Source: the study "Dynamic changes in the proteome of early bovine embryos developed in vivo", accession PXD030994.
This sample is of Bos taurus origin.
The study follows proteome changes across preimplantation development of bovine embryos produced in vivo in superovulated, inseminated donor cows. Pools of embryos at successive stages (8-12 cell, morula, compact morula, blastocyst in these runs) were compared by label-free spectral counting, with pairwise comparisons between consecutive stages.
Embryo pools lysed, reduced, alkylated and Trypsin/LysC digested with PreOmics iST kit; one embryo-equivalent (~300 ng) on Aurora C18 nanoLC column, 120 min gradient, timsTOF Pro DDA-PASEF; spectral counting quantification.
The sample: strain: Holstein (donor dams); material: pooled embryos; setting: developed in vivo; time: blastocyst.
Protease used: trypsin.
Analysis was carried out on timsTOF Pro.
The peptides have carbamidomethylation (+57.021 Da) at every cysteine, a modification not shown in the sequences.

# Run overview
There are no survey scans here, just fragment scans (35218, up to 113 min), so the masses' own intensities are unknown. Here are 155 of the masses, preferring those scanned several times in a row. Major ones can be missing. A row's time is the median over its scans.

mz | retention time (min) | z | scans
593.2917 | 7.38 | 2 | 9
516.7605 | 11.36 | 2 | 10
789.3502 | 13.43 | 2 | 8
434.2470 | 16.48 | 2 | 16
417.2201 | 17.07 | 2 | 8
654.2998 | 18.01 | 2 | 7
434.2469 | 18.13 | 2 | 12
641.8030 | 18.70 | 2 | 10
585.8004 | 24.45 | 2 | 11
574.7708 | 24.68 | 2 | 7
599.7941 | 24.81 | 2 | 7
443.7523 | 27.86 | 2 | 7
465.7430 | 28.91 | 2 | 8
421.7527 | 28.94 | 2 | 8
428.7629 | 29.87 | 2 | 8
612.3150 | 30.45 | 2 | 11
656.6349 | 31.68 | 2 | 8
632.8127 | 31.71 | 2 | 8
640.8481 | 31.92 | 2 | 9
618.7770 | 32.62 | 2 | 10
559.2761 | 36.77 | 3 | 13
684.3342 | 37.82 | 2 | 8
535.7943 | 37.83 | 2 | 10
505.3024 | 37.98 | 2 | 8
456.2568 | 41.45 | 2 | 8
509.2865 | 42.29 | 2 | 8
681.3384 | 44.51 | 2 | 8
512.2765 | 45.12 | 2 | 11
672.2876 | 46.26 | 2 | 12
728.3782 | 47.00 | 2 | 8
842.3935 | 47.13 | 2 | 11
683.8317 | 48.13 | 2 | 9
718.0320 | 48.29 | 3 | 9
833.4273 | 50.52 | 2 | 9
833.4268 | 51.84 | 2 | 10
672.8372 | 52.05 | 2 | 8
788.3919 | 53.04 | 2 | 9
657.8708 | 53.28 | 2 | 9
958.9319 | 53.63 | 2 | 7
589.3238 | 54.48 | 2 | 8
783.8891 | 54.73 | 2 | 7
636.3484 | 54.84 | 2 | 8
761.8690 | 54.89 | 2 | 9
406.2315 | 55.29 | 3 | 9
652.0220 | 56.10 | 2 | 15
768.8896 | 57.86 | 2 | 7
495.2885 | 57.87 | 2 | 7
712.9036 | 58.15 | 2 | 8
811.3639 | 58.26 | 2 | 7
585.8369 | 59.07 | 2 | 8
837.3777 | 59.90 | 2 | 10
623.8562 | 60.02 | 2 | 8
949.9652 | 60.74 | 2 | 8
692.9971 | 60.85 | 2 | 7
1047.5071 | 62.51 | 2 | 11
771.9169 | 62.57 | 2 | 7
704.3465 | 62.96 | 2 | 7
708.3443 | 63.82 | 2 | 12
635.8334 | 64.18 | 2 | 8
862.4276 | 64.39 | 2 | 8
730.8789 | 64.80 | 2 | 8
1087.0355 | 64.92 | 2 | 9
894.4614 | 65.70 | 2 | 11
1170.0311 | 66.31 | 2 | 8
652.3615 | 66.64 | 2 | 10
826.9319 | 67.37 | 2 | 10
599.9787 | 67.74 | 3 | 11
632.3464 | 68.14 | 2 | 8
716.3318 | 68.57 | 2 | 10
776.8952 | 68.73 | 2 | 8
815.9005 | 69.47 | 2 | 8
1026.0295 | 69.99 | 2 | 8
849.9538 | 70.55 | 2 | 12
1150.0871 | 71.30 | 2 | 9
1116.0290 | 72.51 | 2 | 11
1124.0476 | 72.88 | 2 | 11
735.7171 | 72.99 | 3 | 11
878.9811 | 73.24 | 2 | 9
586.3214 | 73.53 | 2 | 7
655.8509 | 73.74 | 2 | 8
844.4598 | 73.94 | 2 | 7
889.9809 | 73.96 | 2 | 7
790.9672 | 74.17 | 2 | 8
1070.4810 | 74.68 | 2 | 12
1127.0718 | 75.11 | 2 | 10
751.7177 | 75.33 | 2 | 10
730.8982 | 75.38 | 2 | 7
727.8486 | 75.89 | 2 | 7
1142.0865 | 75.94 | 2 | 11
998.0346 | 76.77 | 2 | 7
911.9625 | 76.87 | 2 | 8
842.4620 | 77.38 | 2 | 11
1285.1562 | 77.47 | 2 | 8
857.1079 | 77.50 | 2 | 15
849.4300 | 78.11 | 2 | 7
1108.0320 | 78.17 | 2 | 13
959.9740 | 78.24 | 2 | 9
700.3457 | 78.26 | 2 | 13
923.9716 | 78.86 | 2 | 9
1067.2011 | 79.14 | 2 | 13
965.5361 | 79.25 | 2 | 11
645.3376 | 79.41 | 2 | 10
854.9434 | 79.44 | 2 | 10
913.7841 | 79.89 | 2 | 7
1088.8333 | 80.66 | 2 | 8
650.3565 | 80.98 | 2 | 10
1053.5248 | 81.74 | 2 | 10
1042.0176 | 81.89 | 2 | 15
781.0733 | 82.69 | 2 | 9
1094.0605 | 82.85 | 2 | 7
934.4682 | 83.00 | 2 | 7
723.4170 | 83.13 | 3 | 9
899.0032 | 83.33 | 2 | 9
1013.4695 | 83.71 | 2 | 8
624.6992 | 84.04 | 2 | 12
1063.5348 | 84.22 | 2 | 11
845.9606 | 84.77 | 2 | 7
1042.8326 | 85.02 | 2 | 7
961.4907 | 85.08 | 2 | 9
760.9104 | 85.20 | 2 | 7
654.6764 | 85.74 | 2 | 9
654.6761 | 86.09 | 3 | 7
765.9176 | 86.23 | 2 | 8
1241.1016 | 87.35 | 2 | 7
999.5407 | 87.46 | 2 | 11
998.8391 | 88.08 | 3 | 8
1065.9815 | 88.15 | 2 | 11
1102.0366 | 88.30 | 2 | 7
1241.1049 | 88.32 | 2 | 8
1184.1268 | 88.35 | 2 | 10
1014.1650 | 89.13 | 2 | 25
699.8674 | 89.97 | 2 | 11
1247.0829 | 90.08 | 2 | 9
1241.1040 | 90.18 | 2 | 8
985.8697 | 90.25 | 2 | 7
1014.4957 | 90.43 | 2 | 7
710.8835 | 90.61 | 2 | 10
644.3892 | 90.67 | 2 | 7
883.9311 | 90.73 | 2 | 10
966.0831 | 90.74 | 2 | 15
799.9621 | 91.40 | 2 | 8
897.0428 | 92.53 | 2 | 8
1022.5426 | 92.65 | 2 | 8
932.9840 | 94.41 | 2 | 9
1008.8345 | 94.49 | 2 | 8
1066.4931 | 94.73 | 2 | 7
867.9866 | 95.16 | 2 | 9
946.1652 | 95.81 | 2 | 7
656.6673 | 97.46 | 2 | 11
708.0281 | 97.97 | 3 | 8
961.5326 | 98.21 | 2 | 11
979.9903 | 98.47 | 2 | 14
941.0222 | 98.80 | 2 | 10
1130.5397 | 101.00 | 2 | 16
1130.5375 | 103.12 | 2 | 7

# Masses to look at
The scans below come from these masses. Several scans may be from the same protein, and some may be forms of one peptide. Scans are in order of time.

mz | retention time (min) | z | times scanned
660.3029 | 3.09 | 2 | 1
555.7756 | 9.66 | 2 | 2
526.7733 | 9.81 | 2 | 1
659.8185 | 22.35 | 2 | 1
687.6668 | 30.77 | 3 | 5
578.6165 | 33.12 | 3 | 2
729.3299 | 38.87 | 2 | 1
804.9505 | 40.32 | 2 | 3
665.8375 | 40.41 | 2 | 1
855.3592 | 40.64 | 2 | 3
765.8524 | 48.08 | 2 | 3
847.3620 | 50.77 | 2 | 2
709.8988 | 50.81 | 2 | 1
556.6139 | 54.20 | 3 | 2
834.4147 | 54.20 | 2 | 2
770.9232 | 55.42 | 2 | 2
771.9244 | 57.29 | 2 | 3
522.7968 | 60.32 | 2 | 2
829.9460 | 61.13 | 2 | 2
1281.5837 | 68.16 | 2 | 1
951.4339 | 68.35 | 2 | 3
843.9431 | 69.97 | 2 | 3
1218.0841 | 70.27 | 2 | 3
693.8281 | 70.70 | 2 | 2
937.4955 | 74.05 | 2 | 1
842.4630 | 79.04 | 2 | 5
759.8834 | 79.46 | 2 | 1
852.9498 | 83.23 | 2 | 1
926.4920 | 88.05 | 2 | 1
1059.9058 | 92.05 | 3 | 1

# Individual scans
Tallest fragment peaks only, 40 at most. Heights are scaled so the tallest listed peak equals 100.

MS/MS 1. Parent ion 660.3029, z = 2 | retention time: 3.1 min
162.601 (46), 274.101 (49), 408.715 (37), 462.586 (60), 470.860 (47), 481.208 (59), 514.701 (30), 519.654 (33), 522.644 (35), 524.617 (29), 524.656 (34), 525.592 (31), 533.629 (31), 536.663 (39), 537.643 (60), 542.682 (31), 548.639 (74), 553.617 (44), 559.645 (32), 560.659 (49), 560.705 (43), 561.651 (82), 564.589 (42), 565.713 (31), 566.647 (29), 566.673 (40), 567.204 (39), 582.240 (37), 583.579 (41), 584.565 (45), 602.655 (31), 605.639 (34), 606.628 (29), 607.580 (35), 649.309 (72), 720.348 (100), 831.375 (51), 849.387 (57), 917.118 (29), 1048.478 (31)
Assigned peaks:
y_7	649.309
y_8	720.348
y_9	849.387
y_11	1048.478
y_9-H2O	831.375
b_6-H2O	582.240
Likeliest peptide: EAAAQEAGTDTAGK (highly likely, 90%)
Source protein: Formin like 1 (FMNL1, F1MGX4)

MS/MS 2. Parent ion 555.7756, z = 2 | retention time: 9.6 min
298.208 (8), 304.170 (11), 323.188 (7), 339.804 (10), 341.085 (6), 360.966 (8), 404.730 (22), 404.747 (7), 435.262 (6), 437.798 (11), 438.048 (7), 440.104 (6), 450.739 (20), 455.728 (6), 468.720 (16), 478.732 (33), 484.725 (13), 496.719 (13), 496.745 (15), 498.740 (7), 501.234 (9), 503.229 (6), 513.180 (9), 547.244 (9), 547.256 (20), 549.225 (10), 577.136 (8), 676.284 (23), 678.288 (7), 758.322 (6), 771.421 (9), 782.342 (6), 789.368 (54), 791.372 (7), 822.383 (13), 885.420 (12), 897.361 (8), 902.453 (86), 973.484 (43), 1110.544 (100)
Assigned peaks:
y_4	547.244
y_5	676.284
y_6	789.368
y_7	902.453
y_8	973.484
b_4	435.262
b_7	822.383
b_8^2	468.720
y_7-NH3	885.420
y_8-NH3^2	478.732
b_3-H2O	304.170
parent-NH3^2	547.256
parent	1110.544
int(ALL)	298.208
Likeliest peptide: HALLEEENR (almost certain, 99%)
Source protein: Plexin-B2 (PLXNB2, G3X755)

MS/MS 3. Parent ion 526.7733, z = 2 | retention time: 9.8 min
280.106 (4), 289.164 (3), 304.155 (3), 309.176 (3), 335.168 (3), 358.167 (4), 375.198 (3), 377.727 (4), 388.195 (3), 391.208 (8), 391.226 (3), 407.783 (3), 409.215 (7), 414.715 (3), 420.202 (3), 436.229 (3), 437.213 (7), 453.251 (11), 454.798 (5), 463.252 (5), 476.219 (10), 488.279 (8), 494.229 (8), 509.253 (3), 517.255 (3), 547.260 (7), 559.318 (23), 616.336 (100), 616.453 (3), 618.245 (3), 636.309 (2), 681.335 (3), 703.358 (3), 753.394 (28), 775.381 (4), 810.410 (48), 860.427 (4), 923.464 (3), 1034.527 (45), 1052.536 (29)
Assigned peaks:
y_2	304.155
y_3	375.198
y_4	488.279
y_5	559.318
y_6	616.336
y_7	753.394
y_8	810.410
b_4	437.213
b_5	494.229
y_3-NH3	358.167
y_9-H2O^2	453.251
b_5-H2O	476.219
b_6-H2O	547.260
b_9-H2O	860.427
a_4	409.215
parent	1052.536
Likeliest peptide: ELGHGALAER (almost certain, 99%)
Source protein: Polyribonucleotide nucleotidyltransferase 1, mitochondrial (PNPT1, A0AAA9T7E7)

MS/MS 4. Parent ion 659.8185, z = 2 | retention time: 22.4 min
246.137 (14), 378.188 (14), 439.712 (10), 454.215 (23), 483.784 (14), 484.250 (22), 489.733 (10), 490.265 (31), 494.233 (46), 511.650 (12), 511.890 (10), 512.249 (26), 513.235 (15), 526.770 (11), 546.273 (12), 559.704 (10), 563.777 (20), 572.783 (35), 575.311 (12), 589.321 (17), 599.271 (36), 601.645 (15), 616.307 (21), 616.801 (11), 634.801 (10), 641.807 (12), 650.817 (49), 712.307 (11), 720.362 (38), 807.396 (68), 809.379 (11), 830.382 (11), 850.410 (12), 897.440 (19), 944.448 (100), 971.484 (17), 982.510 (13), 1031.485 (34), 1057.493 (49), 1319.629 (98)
Assigned peaks:
y_4	490.265
y_5	589.321
y_6	720.362
y_7	807.396
y_8	944.448
y_9	1031.485
y_10^2	572.783
y_11^2	616.307
b_5	512.249
b_6	599.271
b_10	1057.493
y_10-H2O^2	563.777
b_5-H2O	494.233
b_7-H2O	712.307
a_5	484.250
parent-H2O^2	650.817
Likeliest peptide: SSLSHSMVIDSR (almost certain, 99%)
Source protein: Sorting and assembly machinery component 50 homolog (SAMM50, Q2HJ55)

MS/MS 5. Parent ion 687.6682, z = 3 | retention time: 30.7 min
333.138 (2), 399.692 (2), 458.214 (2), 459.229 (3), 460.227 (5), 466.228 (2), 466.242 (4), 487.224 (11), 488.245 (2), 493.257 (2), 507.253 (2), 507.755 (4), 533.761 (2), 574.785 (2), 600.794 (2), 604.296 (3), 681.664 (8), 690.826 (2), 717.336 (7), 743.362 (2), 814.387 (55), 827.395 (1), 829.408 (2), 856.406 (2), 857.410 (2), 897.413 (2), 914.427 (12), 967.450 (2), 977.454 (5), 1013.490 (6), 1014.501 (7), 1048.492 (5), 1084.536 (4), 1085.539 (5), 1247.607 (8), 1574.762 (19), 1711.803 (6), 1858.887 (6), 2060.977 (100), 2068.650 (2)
Assigned peaks:
y_3	466.242
y_5	717.336
y_6	814.387
y_7	977.454
y_8	1048.492
y_14	1574.762
y_15	1711.803
y_15^2	856.406
y_16	1858.887
b_4	487.224
b_8	827.395
b_9	914.427
b_10	1013.490
b_10^2	507.253
b_11	1084.536
b_12	1247.607
b_11-H2O^2	533.761
a_4	459.229
parent-H2O^3	681.664
parent	2060.977
b_10 isotope	1014.501
b_11 isotope	1085.539
Likeliest peptide: TTFHPVGSSVAYPNHYQR (almost certain, 99%)
Source protein: Zona pellucida sperm-binding protein 2 (ZP2, Q9BH10)

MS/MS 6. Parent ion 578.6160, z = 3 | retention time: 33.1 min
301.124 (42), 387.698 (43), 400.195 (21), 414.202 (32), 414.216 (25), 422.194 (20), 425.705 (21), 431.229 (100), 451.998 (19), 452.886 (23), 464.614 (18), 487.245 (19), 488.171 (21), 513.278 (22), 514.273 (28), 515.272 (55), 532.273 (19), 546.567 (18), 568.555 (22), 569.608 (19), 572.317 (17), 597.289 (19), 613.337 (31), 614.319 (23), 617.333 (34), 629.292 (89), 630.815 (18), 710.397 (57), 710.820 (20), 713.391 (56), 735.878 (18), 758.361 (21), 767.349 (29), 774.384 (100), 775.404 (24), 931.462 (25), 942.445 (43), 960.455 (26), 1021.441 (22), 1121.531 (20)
Assigned peaks:
y_4	431.229
y_7	774.384
y_7^2	387.698
y_9	1021.441
y_11^2	629.292
y_12^2	710.820
y_13^2	767.349
b_5	614.319
b_6	713.391
b_8	960.455
y_4-NH3	414.216
y_6-CH4SO	613.337
y_11-CH4SO^2	597.289
y_13-H2O^2	758.361
b_8-H2O	942.445
int(YHV)	400.195
int(VLYH)	513.278
Likeliest peptide: TVLYHVSCPVM(ox)QAGR (highly likely, 90%)
Source protein: Zona pellucida sperm-binding protein 2 (ZP2, Q9BH10)

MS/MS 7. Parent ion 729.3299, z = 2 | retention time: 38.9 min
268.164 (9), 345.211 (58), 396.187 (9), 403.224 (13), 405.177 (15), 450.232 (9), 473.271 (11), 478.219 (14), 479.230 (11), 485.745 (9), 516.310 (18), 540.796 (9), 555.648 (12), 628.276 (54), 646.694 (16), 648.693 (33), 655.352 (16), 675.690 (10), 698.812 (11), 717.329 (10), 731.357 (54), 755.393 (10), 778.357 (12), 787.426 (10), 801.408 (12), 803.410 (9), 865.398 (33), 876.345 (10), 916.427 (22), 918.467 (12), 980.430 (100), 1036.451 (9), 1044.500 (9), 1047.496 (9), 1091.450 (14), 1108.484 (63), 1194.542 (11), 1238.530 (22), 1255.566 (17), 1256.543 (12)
Assigned peaks:
y_3	403.224
y_4	516.310
y_6	778.357
y_7	865.398
y_8	980.430
y_9	1108.484
y_10	1255.566
y_10^2	628.276
b_4	478.219
y_7-CH4SO	801.408
y_8-CH4SO	916.427
y_9-NH3	1091.450
y_10-NH3	1238.530
a_4	450.232
Likeliest peptide: TTFQDSDM(ox)LEVR (almost certain, 99%)
Source protein: Dihydroorotate dehydrogenase (quinone), mitochondrial (DHODH, Q5E9W3)

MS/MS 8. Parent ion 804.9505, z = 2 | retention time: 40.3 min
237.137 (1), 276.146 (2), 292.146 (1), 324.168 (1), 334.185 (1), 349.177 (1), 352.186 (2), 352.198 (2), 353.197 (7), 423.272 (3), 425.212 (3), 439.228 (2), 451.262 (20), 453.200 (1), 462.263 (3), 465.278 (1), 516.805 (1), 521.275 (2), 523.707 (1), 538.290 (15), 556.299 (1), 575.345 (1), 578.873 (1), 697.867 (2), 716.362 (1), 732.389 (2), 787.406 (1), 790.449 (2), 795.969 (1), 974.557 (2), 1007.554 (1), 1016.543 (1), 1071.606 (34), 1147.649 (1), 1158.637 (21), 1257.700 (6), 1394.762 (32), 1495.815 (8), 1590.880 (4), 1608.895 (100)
Assigned peaks:
y_3	349.177
y_4	462.263
y_5	575.345
y_9	974.557
y_10	1071.606
y_11	1158.637
y_12	1257.700
y_13	1394.762
y_14	1495.815
b_3	352.198
b_4	451.262
b_5	538.290
b_11	1147.649
b_3-H2O	334.185
b_10-H2O	1016.543
parent	1608.895
int(THVS)	425.212
Likeliest peptide: LTHVSPGQTIILSSR (almost certain, 99%)
Source protein: Zona pellucida sperm-binding protein 2 (ZP2, Q9BH10)

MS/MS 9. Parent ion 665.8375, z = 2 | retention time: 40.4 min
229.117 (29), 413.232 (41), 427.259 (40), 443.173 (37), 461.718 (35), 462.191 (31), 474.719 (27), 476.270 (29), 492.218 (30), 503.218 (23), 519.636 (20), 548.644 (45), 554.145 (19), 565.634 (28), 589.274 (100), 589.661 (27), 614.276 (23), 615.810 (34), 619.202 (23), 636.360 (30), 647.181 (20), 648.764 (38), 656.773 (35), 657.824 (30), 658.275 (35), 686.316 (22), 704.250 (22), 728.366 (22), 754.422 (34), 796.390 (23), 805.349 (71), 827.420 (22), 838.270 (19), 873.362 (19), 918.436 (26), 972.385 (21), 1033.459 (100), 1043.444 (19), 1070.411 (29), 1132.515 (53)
Assigned peaks:
y_4	492.218
y_5	589.274
y_7	805.349
y_8	918.436
y_9	1033.459
y_10	1132.515
b_4	413.232
int(PTED)	443.173
Likeliest peptide: VVVDLSEPTEDK (highly likely, 90%)
Source protein: tRNA (guanine(26)-N(2))-dimethyltransferase (TRMT1, F6R277)

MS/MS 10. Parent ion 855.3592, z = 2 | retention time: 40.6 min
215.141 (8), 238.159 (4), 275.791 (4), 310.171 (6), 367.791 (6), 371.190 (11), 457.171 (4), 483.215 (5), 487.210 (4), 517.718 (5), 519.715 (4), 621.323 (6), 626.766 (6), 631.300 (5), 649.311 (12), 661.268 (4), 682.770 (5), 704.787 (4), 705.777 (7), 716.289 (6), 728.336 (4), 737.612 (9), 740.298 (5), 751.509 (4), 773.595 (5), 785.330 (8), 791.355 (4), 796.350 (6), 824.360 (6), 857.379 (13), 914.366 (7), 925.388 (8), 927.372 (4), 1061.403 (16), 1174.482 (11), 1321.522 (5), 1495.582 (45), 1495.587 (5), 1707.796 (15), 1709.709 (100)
Assigned peaks:
y_2	310.171
y_7	785.330
y_8	914.366
y_9	1061.403
y_10	1174.482
y_11	1321.522
y_11^2	661.268
y_12^2	704.787
y_13	1495.587
b_2	215.141
b_6	649.311
b_7	796.350
b_8	925.388
b_4-H2O	371.190
b_6-H2O	631.300
a_6	621.323
parent	1709.709
Likeliest peptide: TLSSM(ox)IM(ox)EDTSGDYK (almost certain, 99%)
Source protein: Annexin A8 (ANXA8, Q95L54)

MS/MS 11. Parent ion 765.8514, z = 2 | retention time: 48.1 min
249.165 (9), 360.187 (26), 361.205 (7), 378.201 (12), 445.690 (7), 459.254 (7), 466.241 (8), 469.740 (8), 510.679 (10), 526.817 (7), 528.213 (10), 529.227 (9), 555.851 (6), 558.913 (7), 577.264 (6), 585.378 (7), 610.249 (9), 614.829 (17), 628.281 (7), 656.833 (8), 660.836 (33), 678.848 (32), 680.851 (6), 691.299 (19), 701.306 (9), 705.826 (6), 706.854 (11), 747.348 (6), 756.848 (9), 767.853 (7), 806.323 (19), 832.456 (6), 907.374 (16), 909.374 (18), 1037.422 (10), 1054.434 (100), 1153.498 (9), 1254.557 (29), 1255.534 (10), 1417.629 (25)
Assigned peaks:
y_5	691.299
y_6	806.323
y_7	907.374
y_8	1054.434
y_9	1153.498
y_9^2	577.264
y_10	1254.557
y_11	1417.629
b_3	378.201
y_8-NH3	1037.422
b_3-H2O	360.187
b_4-H2O	459.254
a_2	249.165
parent-H2O^2	756.848
Likeliest peptide: LYTVFTDYEHDK (almost certain, 99%)
Source protein: Polyribonucleotide nucleotidyltransferase 1, mitochondrial (PNPT1, A0AAA9T7E7)

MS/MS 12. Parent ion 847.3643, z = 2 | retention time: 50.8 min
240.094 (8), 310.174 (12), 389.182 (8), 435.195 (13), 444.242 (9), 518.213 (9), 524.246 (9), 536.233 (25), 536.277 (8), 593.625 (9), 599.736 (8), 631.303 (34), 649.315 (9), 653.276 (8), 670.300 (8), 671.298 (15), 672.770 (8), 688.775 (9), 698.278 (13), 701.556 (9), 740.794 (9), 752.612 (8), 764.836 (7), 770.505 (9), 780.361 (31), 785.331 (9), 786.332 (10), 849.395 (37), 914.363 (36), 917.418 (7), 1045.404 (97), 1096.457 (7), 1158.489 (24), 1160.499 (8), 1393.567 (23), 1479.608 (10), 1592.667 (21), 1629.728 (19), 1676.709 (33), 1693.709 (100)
Against scan 10, the neutral mass is about 15.99 Da lighter. Recurring here: scan 10's b_6, y_2, y_7 and y_8. Moved by the same mass, divided by the ion's charge: scan 10's b_7 to 780.361, y_9 to 1045.404, y_10 to 1158.489, y_11^2 to 653.276, y_13 to 1479.608.
Assigned peaks:
y_2	310.174
y_6	670.300
y_7	785.331
y_8	914.363
y_9	1045.404
y_10	1158.489
y_11^2	653.276
y_13	1479.608
y_14	1592.667
b_5	536.233
b_6	649.315
b_7	780.361
b_6-H2O	631.303
parent	1693.709
Likeliest peptide: TLSSM(ox)IMEDTSGDYK (almost certain, 99%)
Source protein: Annexin A8 (ANXA8, Q95L54)

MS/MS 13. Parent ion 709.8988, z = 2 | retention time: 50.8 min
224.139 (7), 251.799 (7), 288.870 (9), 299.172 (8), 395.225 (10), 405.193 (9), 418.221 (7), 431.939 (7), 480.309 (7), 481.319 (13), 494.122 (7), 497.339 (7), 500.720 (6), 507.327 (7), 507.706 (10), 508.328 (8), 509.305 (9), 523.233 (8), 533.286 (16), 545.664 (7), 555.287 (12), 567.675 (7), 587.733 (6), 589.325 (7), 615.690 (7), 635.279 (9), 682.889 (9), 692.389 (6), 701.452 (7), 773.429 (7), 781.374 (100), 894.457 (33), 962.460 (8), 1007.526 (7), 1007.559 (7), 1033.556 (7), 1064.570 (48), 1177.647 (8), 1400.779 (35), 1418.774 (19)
Assigned peaks:
y_4	418.221
y_5	555.287
y_7	781.374
y_8	894.457
y_9	1007.559
y_10	1064.570
y_11	1177.647
y_11^2	589.325
b_2-H2O	224.139
b_4-NH3	395.225
b_5-H2O	507.327
Likeliest peptide: QLLGLLPEHAAEK (almost certain, 99%)
Source protein: Transmembrane protein 201 (TMEM201, Q32PF0)

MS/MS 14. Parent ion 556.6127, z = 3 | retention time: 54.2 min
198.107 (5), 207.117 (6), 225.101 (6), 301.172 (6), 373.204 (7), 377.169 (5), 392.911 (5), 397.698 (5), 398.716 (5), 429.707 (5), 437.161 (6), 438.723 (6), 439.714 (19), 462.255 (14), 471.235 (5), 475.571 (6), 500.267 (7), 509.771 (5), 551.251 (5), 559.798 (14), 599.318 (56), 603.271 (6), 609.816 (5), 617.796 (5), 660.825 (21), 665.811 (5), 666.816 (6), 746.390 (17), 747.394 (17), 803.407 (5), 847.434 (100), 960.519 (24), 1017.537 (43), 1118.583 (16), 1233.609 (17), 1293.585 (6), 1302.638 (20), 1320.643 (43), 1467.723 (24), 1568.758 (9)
Assigned peaks:
y_5	599.318
y_6	746.390
y_7	847.434
y_8	960.519
y_9	1017.537
y_10	1118.583
y_10^2	559.798
y_11	1233.609
y_12	1320.643
y_12^2	660.825
y_13	1467.723
y_14	1568.758
b_12	1293.585
y_9-H2O^2	500.267
y_12-H2O	1302.638
int(TGIT)	373.204
Likeliest peptide: VTFSDTGITFHSVTR (almost certain, 99%)
Source protein: Junctional adhesion molecule A (F11R, Q9XT56)

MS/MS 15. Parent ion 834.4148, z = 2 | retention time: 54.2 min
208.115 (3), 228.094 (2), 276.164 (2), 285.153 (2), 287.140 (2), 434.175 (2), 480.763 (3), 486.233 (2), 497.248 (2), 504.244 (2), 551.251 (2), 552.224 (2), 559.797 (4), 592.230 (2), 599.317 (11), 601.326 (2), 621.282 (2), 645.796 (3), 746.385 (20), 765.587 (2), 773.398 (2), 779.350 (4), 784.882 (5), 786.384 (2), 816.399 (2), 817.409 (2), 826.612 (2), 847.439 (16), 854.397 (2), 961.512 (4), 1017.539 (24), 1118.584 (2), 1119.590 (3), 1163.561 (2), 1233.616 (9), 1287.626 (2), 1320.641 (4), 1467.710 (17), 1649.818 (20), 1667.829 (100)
Same neutral mass as scan 14, at another charge and at about the same time. Recurring here: scan 14's y_6, y_7, y_9, y_10, y_10^2, y_11, y_12 and y_13.
Assigned peaks:
y_2	276.164
y_5	599.317
y_6	746.385
y_7	847.439
y_8^2	480.763
y_9	1017.539
y_10	1118.584
y_10^2	559.797
y_11	1233.616
y_12	1320.641
y_13	1467.710
y_14^2	784.882
parent	1667.829
Likeliest peptide: VTFSDTGITFHSVTR (almost certain, 99%)
Source protein: Junctional adhesion molecule A (F11R, Q9XT56)

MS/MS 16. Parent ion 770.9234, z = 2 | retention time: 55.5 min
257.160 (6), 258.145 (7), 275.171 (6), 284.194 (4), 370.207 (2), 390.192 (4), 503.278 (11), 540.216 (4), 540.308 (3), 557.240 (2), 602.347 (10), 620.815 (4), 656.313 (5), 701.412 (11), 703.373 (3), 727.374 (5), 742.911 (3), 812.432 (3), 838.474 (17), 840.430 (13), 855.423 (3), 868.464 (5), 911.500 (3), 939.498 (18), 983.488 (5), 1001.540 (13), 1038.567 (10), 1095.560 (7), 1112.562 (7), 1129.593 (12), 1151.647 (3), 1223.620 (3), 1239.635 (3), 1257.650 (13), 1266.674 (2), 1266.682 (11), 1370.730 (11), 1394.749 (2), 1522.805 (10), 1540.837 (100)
Assigned peaks:
y_2	275.171
y_3	390.192
y_4	503.278
y_5	602.347
y_6	701.412
y_7	838.474
y_8	1001.540
y_9	1129.593
y_10	1257.650
y_11	1370.730
b_3	284.194
b_5	540.308
b_6	703.373
b_7	840.430
b_8	939.498
b_9	1038.567
b_10	1151.647
b_11	1266.682
b_12	1394.749
y_2-H2O	257.160
y_2-NH3	258.145
y_9-NH3	1112.562
y_10-H2O	1239.635
y_10-NH3^2	620.815
a_7	812.432
a_8	911.500
parent	1540.837
int(LQQ)	370.207
int(QQYH)	557.240
Likeliest peptide: GLLQQYHVVLDQK (almost certain, 99%)
Source protein: Beta-glucuronidase (GUSB, A3KMY8)

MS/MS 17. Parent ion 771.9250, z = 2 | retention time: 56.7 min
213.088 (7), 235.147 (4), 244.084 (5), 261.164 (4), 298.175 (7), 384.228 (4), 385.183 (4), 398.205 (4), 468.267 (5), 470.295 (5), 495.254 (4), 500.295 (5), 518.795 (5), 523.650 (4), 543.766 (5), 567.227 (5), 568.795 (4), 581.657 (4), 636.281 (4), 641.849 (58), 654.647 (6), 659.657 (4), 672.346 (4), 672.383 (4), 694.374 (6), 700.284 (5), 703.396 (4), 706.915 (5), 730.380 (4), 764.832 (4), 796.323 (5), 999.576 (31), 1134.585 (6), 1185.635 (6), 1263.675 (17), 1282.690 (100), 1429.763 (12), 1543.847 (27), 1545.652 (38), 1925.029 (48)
Assigned peaks:
y_9	999.576
y_9^2	500.295
y_11	1185.635
y_12	1282.690
y_12^2	641.849
y_13	1429.763
int(PD)	213.088
int(PLS)	298.175
Likeliest peptide: LFPDAPLSLEANKK (highly likely, 90%)
Source protein: Interleukin enhancer binding factor 3 (ILF3, F1MMA0)

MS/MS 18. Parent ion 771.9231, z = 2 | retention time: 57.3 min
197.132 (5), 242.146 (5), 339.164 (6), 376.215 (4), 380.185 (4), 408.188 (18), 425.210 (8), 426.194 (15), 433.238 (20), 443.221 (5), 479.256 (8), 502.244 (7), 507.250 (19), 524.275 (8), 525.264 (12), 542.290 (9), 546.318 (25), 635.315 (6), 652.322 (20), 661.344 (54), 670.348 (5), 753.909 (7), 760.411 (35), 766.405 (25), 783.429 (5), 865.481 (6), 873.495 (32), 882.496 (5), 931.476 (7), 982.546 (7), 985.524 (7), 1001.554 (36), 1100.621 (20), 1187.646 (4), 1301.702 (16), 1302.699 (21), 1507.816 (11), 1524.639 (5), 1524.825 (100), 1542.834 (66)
Assigned peaks:
y_3	376.215
y_4	433.238
y_5	546.318
y_6	661.344
y_7	760.411
y_8	873.495
y_9	1001.554
y_10	1100.621
y_11	1187.646
y_13	1301.702
b_2	242.146
b_5	443.221
b_6	542.290
b_7	670.348
b_8	783.429
b_9	882.496
b_4-NH3	339.164
b_5-H2O	425.210
b_5-NH3	426.194
b_6-H2O	524.275
b_6-NH3	525.264
b_8-NH3	766.405
parent	1542.834
y_13 isotope	1302.699
Likeliest peptide: QLGGSVQLVDIGTQK (almost certain, 99%)
Source protein: Cytosolic non-specific dipeptidase (CNDP2, Q3ZC84)

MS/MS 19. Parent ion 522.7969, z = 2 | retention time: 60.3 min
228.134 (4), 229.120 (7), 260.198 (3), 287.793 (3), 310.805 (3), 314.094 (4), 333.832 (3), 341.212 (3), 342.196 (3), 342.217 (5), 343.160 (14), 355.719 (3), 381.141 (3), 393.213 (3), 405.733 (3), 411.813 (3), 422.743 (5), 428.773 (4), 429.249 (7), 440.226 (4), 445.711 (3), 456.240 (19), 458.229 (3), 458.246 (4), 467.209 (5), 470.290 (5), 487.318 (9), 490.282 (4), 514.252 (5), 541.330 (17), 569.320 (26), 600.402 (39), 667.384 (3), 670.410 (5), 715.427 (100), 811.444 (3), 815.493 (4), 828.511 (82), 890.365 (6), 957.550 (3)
Assigned peaks:
y_4	487.318
y_5	600.402
y_6	715.427
y_7	828.511
y_8	957.550
y_4-NH3	470.290
int(LN)	228.134
int(LNL)	341.212
int(IDL)	342.196
int(DLN)	343.160
int(IDLN)	456.240
Likeliest peptide: SEIDLNLIK (almost certain, 98%)
Source protein: Annexin A8 (ANXA8, Q95L54)

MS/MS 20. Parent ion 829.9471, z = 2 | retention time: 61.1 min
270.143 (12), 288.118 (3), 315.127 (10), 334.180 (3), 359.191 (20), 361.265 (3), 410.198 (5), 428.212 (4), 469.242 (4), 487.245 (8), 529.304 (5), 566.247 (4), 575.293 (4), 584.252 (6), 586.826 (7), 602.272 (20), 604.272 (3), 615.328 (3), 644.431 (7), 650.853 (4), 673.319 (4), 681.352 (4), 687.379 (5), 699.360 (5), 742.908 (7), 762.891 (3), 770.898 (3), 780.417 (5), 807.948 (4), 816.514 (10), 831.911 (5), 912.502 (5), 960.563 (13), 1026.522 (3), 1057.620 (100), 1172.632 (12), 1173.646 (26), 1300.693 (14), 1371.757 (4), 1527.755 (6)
Assigned peaks:
y_6	644.431
y_8	816.514
y_10	960.563
y_11	1057.620
y_11^2	529.304
y_12	1172.632
y_12^2	586.826
y_13	1300.693
y_13^2	650.853
y_14	1371.757
y_15^2	742.908
b_4	359.191
b_5	487.245
b_6	602.272
b_3-H2O	270.143
b_5-H2O	469.242
b_6-H2O	584.252
int(AQD)	315.127
int(LAQD)	428.212
Likeliest peptide: SSLAQDPGSTAALTVLK (almost certain, 99%)
Source protein: MIT domain-containing protein 1 (MITD1, E1BGA2)

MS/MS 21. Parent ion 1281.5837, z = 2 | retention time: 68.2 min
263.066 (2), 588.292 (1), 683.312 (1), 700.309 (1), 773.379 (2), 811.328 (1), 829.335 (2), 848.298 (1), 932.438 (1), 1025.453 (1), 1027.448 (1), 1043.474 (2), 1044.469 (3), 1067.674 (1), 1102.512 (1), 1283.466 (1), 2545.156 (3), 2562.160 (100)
Assigned peaks:
y_7	773.379
b_7	700.309
b_10	1043.474
b_8-H2O	829.335
b_10-H2O	1025.453
Likeliest peptide: ESGPTLDM(ox)PVPSSFNDVGQDGQLR (about even, 60%); another sequence or form (about even, 40%)
Source protein: Beta-glucuronidase (GUSB, A3KMY8), if the peptide is right

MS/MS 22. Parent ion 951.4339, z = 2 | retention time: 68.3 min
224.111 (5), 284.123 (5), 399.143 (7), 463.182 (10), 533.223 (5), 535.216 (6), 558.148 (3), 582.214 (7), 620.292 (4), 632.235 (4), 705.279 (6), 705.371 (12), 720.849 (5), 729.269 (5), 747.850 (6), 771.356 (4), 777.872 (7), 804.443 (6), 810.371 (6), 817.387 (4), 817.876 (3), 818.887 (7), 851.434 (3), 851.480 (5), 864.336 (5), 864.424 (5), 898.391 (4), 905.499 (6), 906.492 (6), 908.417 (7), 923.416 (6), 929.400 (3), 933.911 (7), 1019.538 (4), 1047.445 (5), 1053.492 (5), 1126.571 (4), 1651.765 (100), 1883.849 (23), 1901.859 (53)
Assigned peaks:
y_7	705.371
y_8	804.443
y_9	905.499
y_10	1019.538
y_15^2	777.872
y_16	1651.765
b_4	463.182
y_16-H2O^2	817.387
y_16-NH3^2	817.876
int(PDA)	284.123
Likeliest peptide: SYPDADSFNTVAEITGSK (highly likely, 90%)
Source protein: Carboxypeptidase Q (CPQ, Q17QK3)

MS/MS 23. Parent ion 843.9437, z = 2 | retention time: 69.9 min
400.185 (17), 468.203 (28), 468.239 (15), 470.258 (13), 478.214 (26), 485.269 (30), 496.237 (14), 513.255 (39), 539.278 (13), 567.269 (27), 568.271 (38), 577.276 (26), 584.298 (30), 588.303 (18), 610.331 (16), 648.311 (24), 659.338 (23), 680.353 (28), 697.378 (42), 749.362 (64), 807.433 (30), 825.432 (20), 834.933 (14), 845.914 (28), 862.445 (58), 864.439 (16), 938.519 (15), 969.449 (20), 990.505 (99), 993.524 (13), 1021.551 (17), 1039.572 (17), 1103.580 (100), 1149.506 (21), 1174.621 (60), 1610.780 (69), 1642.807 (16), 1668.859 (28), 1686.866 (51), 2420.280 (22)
Assigned peaks:
y_4	478.214
y_5	577.276
y_6	648.311
y_7	749.362
y_8	862.445
y_9	990.505
y_10	1103.580
y_11	1174.621
b_4	400.185
b_5	513.255
b_6	584.298
b_7	697.378
b_8	825.432
b_9	938.519
b_10	1039.572
b_5-NH3	496.237
b_6-NH3	567.269
b_7-NH3	680.353
b_8-H2O	807.433
b_10-H2O	1021.551
a_5	485.269
parent-H2O^2	834.933
parent	1686.866
Likeliest peptide: VADNLAIQLTAVTDDK (almost certain, 99%)
Source protein: Interleukin enhancer binding factor 3 (ILF3, F1MMA0)

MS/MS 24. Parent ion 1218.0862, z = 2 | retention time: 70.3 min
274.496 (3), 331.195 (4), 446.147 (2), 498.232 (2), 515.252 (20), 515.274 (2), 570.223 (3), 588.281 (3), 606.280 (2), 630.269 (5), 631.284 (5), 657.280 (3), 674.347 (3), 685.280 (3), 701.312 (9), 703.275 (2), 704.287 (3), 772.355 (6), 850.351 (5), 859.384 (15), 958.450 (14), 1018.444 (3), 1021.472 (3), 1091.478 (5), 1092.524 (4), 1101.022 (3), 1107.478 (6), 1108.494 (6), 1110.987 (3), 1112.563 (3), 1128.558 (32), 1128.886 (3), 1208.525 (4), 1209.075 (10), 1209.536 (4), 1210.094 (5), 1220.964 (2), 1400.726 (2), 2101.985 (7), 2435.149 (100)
Assigned peaks:
y_5	515.252
y_6	630.269
y_7	701.312
y_8	772.355
y_9	859.384
y_10	958.450
y_12	1128.558
y_22	2101.985
y_23^2	1101.022
b_6	606.280
b_8	850.351
b_11	1107.478
b_12	1208.525
y_5-NH3	498.232
y_23-NH3^2	1092.524
b_6-H2O	588.281
b_7-NH3	704.287
b_10-H2O	1018.444
parent-H2O^2	1209.075
parent	2435.149
int(SNDE)	446.147
b_12 isotope	1209.536
Likeliest peptide: SFVASNDESVATVGLVSAADPGGER (almost certain, 99%)
Source protein: Plexin-B2 (PLXNB2, G3X755)

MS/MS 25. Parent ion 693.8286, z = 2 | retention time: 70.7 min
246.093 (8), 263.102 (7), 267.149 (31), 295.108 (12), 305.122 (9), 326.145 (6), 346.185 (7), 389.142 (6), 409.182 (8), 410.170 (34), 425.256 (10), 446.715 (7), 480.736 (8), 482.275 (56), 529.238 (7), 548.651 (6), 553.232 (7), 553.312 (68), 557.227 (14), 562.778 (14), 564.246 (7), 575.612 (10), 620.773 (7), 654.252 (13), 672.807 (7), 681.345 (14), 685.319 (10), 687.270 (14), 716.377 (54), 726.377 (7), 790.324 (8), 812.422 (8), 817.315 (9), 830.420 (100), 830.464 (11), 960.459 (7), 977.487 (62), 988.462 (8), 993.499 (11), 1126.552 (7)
Assigned peaks:
y_3	425.256
y_4	482.275
y_5	553.312
y_6	716.377
y_7	830.420
y_8	977.487
y_9^2	562.778
b_2	263.102
b_3	410.170
b_4	557.227
y_8-NH3	960.459
y_8-NH3^2	480.736
b_5-NH3	654.252
b_6-NH3	817.315
a_4	529.238
parent-NH3^2	685.319
int(FFN)	409.182
Likeliest peptide: FDFFNYAGLHR (almost certain, 99%)
Source protein: Beta-glucuronidase (GUSB, A3KMY8)

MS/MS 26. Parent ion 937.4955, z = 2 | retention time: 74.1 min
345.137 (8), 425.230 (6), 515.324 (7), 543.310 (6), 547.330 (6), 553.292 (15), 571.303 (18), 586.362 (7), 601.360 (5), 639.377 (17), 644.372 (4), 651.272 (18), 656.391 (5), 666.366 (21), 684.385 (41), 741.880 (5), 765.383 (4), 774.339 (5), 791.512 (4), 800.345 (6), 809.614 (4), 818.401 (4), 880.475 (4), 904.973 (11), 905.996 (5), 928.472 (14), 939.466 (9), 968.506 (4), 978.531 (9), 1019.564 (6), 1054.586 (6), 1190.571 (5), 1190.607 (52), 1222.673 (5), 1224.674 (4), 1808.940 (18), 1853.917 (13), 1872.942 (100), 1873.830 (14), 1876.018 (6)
Assigned peaks:
y_4	515.324
y_5	586.362
y_9	978.531
y_11	1190.607
b_5	571.303
b_6	684.385
b_5-H2O	553.292
a_5	543.310
a_6	656.391
int(ENT)	345.137
Likeliest peptide: ILENTLPDASAYAVLQR (highly likely, 90%)
Source protein: Rho guanine nucleotide exchange factor 37 (ARHGEF37, F1MJ96)

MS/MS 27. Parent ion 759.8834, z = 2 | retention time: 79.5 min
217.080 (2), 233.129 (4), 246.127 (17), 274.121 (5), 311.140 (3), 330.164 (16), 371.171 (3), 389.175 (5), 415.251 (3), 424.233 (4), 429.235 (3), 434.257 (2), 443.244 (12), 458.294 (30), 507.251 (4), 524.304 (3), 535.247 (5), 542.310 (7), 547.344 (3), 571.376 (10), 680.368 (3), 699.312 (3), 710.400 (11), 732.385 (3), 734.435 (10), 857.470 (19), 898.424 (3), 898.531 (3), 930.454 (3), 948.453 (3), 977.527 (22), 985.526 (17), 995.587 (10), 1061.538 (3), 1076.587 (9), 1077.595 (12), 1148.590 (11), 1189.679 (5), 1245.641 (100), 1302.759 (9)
Assigned peaks:
y_4	434.257
y_5	547.344
y_6	710.400
y_7	857.470
y_7^2	429.235
y_8	985.526
y_9	1148.590
y_10	1245.641
b_2	274.121
b_3	371.171
a_2	246.127
int(PYQ)	389.175
int(PYQFY)	699.312
Likeliest peptide: CLPYQFYLSSLK (almost certain, 99%)
Source protein: Zona pellucida sperm-binding protein 2 (ZP2, Q9BH10)
Likely co-fragmented peptide: SELLVDQYLPLTK [z=2] - b_2 217.080, b_3 330.164, b_4 443.244, y_4 458.294, b_5 542.310, y_5 571.376, y_6 734.435, b_8 948.453, y_8 977.527, b_9 1061.538, y_9 1076.587, y_10 1189.679, y_11 1302.759

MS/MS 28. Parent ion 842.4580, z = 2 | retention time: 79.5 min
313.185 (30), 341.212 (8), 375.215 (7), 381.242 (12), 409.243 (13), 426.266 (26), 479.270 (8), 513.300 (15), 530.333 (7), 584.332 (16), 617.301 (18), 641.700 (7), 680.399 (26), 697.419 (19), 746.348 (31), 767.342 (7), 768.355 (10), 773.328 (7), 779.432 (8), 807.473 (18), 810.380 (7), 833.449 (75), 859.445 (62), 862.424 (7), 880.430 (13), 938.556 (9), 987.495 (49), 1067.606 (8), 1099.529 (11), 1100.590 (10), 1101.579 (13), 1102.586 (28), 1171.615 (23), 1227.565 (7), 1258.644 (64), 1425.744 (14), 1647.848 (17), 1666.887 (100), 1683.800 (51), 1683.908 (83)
Assigned peaks:
y_8	833.449
b_3	313.185
parent	1683.908
Likeliest peptide: QALEALPQLSSGADRK (less likely, 25%); ARDVREQLEGLLER (less likely, 15%); another sequence or form (about even, 60%)
More than one sequence is compatible with the scan.
Source protein: Exocyst complex component 2 (EXOC2, E1BDW9), if the peptide is right

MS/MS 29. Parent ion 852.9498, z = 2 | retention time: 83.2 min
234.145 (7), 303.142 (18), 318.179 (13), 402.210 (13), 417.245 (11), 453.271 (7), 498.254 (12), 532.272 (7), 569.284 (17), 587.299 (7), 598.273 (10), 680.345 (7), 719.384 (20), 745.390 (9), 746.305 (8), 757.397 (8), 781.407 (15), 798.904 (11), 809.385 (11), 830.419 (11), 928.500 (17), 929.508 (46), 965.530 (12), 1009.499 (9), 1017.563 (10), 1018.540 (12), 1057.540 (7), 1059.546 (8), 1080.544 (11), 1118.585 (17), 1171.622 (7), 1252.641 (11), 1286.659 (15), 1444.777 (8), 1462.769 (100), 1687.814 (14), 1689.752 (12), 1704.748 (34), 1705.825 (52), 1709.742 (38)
Assigned peaks:
y_2	234.145
y_7	781.407
y_9	965.530
y_10	1080.544
y_12	1252.641
y_14	1462.769
b_4	453.271
y_10-NH3^2	532.272
y_14-H2O	1444.777
int(PLTAD)	498.254
Likeliest peptide: ELPLTADALTFAEVSK (highly likely, 90%)
Source protein: Plakophilin-3 (PKP3, Q08DQ0)

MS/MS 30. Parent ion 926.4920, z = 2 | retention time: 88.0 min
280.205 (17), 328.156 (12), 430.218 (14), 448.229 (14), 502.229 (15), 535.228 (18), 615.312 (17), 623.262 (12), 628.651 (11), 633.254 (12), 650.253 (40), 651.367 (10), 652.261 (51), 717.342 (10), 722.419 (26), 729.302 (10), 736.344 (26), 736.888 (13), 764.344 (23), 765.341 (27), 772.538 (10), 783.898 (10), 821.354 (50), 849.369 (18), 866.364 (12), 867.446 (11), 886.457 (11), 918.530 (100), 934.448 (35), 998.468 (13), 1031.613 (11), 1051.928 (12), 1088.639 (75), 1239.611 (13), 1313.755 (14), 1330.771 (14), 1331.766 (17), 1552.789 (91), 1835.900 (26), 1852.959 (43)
Assigned peaks:
y_5	651.367
y_6	722.419
y_8	918.530
y_9	1031.613
y_10	1088.639
y_12	1330.771
b_6	764.344
b_7	821.354
b_8	934.448
y_12-NH3	1313.755
y_15-NH3^2	867.446
b_5-H2O	633.254
a_6	736.344
y_12 isotope	1331.766
Likeliest peptide: TQYEEIGIPVALLSYR (highly likely, 90%)
Source protein: Signal peptide peptidase-like 2B (SPPL2B, A0AAA9T6M5)

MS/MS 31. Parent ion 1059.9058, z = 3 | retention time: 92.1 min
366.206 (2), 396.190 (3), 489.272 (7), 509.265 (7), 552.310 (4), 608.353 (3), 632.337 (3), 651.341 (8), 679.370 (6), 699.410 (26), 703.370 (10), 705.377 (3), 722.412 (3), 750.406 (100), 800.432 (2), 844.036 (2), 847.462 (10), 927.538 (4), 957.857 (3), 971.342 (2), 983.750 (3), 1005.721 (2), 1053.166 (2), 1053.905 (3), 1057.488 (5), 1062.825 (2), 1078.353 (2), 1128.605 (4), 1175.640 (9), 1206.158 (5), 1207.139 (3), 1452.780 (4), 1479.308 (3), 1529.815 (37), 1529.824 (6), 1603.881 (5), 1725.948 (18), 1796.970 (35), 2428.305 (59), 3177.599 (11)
Assigned peaks:
y_4	489.272
y_6	699.410
y_8	927.538
y_10	1175.640
y_14	1529.824
y_16	1725.948
y_17	1796.970
y_24	2428.305
b_6	509.265
b_8	651.341
b_9	750.406
b_10	847.462
b_13	1128.605
b_17	1452.780
y_24-NH3^2	1206.158
a_9	722.412
parent-H2O^3	1053.905
Likeliest peptide: AAPTPAAAVPPPSPGVAPVPTGVFTDIPISNIR (highly likely, 90%)
Source protein: Dihydrolipoyllysine-residue acetyltransferase component of pyruvate dehydrogenase complex (DLAT, P11180)

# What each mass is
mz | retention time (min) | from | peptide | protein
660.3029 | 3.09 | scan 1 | EAAAQEAGTDTAGK | FMNL1
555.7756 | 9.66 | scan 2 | HALLEEENR | PLXNB2
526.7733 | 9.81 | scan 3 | ELGHGALAER | PNPT1
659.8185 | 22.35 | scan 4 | SSLSHSMVIDSR | SAMM50
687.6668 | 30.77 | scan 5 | TTFHPVGSSVAYPNHYQR | ZP2
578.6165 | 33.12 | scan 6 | TVLYHVSCPVM(ox)QAGR | ZP2
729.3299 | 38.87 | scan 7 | TTFQDSDM(ox)LEVR | DHODH
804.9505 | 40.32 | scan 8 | LTHVSPGQTIILSSR | ZP2
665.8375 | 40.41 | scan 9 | VVVDLSEPTEDK | TRMT1
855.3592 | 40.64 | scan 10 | TLSSM(ox)IM(ox)EDTSGDYK | ANXA8
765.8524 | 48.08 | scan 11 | LYTVFTDYEHDK | PNPT1
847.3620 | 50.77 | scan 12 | TLSSM(ox)IMEDTSGDYK | ANXA8
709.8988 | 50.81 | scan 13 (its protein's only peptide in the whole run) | QLLGLLPEHAAEK | TMEM201 (rests on one peptide)
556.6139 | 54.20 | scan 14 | VTFSDTGITFHSVTR | F11R
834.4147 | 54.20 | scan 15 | VTFSDTGITFHSVTR | F11R
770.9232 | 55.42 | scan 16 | GLLQQYHVVLDQK | GUSB
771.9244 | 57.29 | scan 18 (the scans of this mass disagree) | QLGGSVQLVDIGTQK | CNDP2
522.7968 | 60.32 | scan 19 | SEIDLNLIK | ANXA8
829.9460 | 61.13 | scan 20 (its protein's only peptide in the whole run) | SSLAQDPGSTAALTVLK | MITD1 (rests on one peptide)
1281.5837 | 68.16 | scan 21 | ESGPTLDM(ox)PVPSSFNDVGQDGQLR (uncertain) | GUSB, if the peptide is right
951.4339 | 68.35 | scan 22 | SYPDADSFNTVAEITGSK | CPQ
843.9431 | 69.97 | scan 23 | VADNLAIQLTAVTDDK | ILF3
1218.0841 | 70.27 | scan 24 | SFVASNDESVATVGLVSAADPGGER | PLXNB2
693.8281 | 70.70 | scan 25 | FDFFNYAGLHR | GUSB
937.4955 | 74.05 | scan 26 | ILENTLPDASAYAVLQR | ARHGEF37
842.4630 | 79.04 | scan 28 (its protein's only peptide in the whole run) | QALEALPQLSSGADRK (only a guess) | EXOC2, if the peptide is right (rests on one peptide)
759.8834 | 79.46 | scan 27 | CLPYQFYLSSLK | ZP2
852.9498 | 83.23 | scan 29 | ELPLTADALTFAEVSK | PKP3
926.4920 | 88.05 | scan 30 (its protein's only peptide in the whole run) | TQYEEIGIPVALLSYR | SPPL2B (rests on one peptide)
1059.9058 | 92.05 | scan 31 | AAPTPAAAVPPPSPGVAPVPTGVFTDIPISNIR | DLAT

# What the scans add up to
- Scans 2 and 24: 2 peptides of Plexin-B2 (PLXNB2, G3X755). These scans cover residues 237-261 and 1679-1687 of its 1938 residues.
- Scans 3 and 11: 2 peptides of Polyribonucleotide nucleotidyltransferase 1, mitochondrial (PNPT1, A0AAA9T7E7). These scans cover residues 282-293 and 434-443 of its 770 residues.
- Scans 5, 6, 8 and 27: 4 peptides of Zona pellucida sperm-binding protein 2 (ZP2, Q9BH10). These scans cover residues 127-141, 239-253, 324-335 and 570-587 of its 713 residues.
- Scans 10, 12 and 19: 2 peptides of Annexin A8 (ANXA8, Q95L54). These scans cover residues 284-292 and 302-316 of its 327 residues.
- Scans 16 and 25: 2 peptides of Beta-glucuronidase (GUSB, A3KMY8). These scans cover residues 206-216 and 564-576 of its 652 residues. Scan 21 may belong here too.
- Scans 17 and 23: 2 peptides of Interleukin enhancer binding factor 3 (ILF3, F1MMA0). These scans cover residues 128-143 and 588-601 of its 895 residues.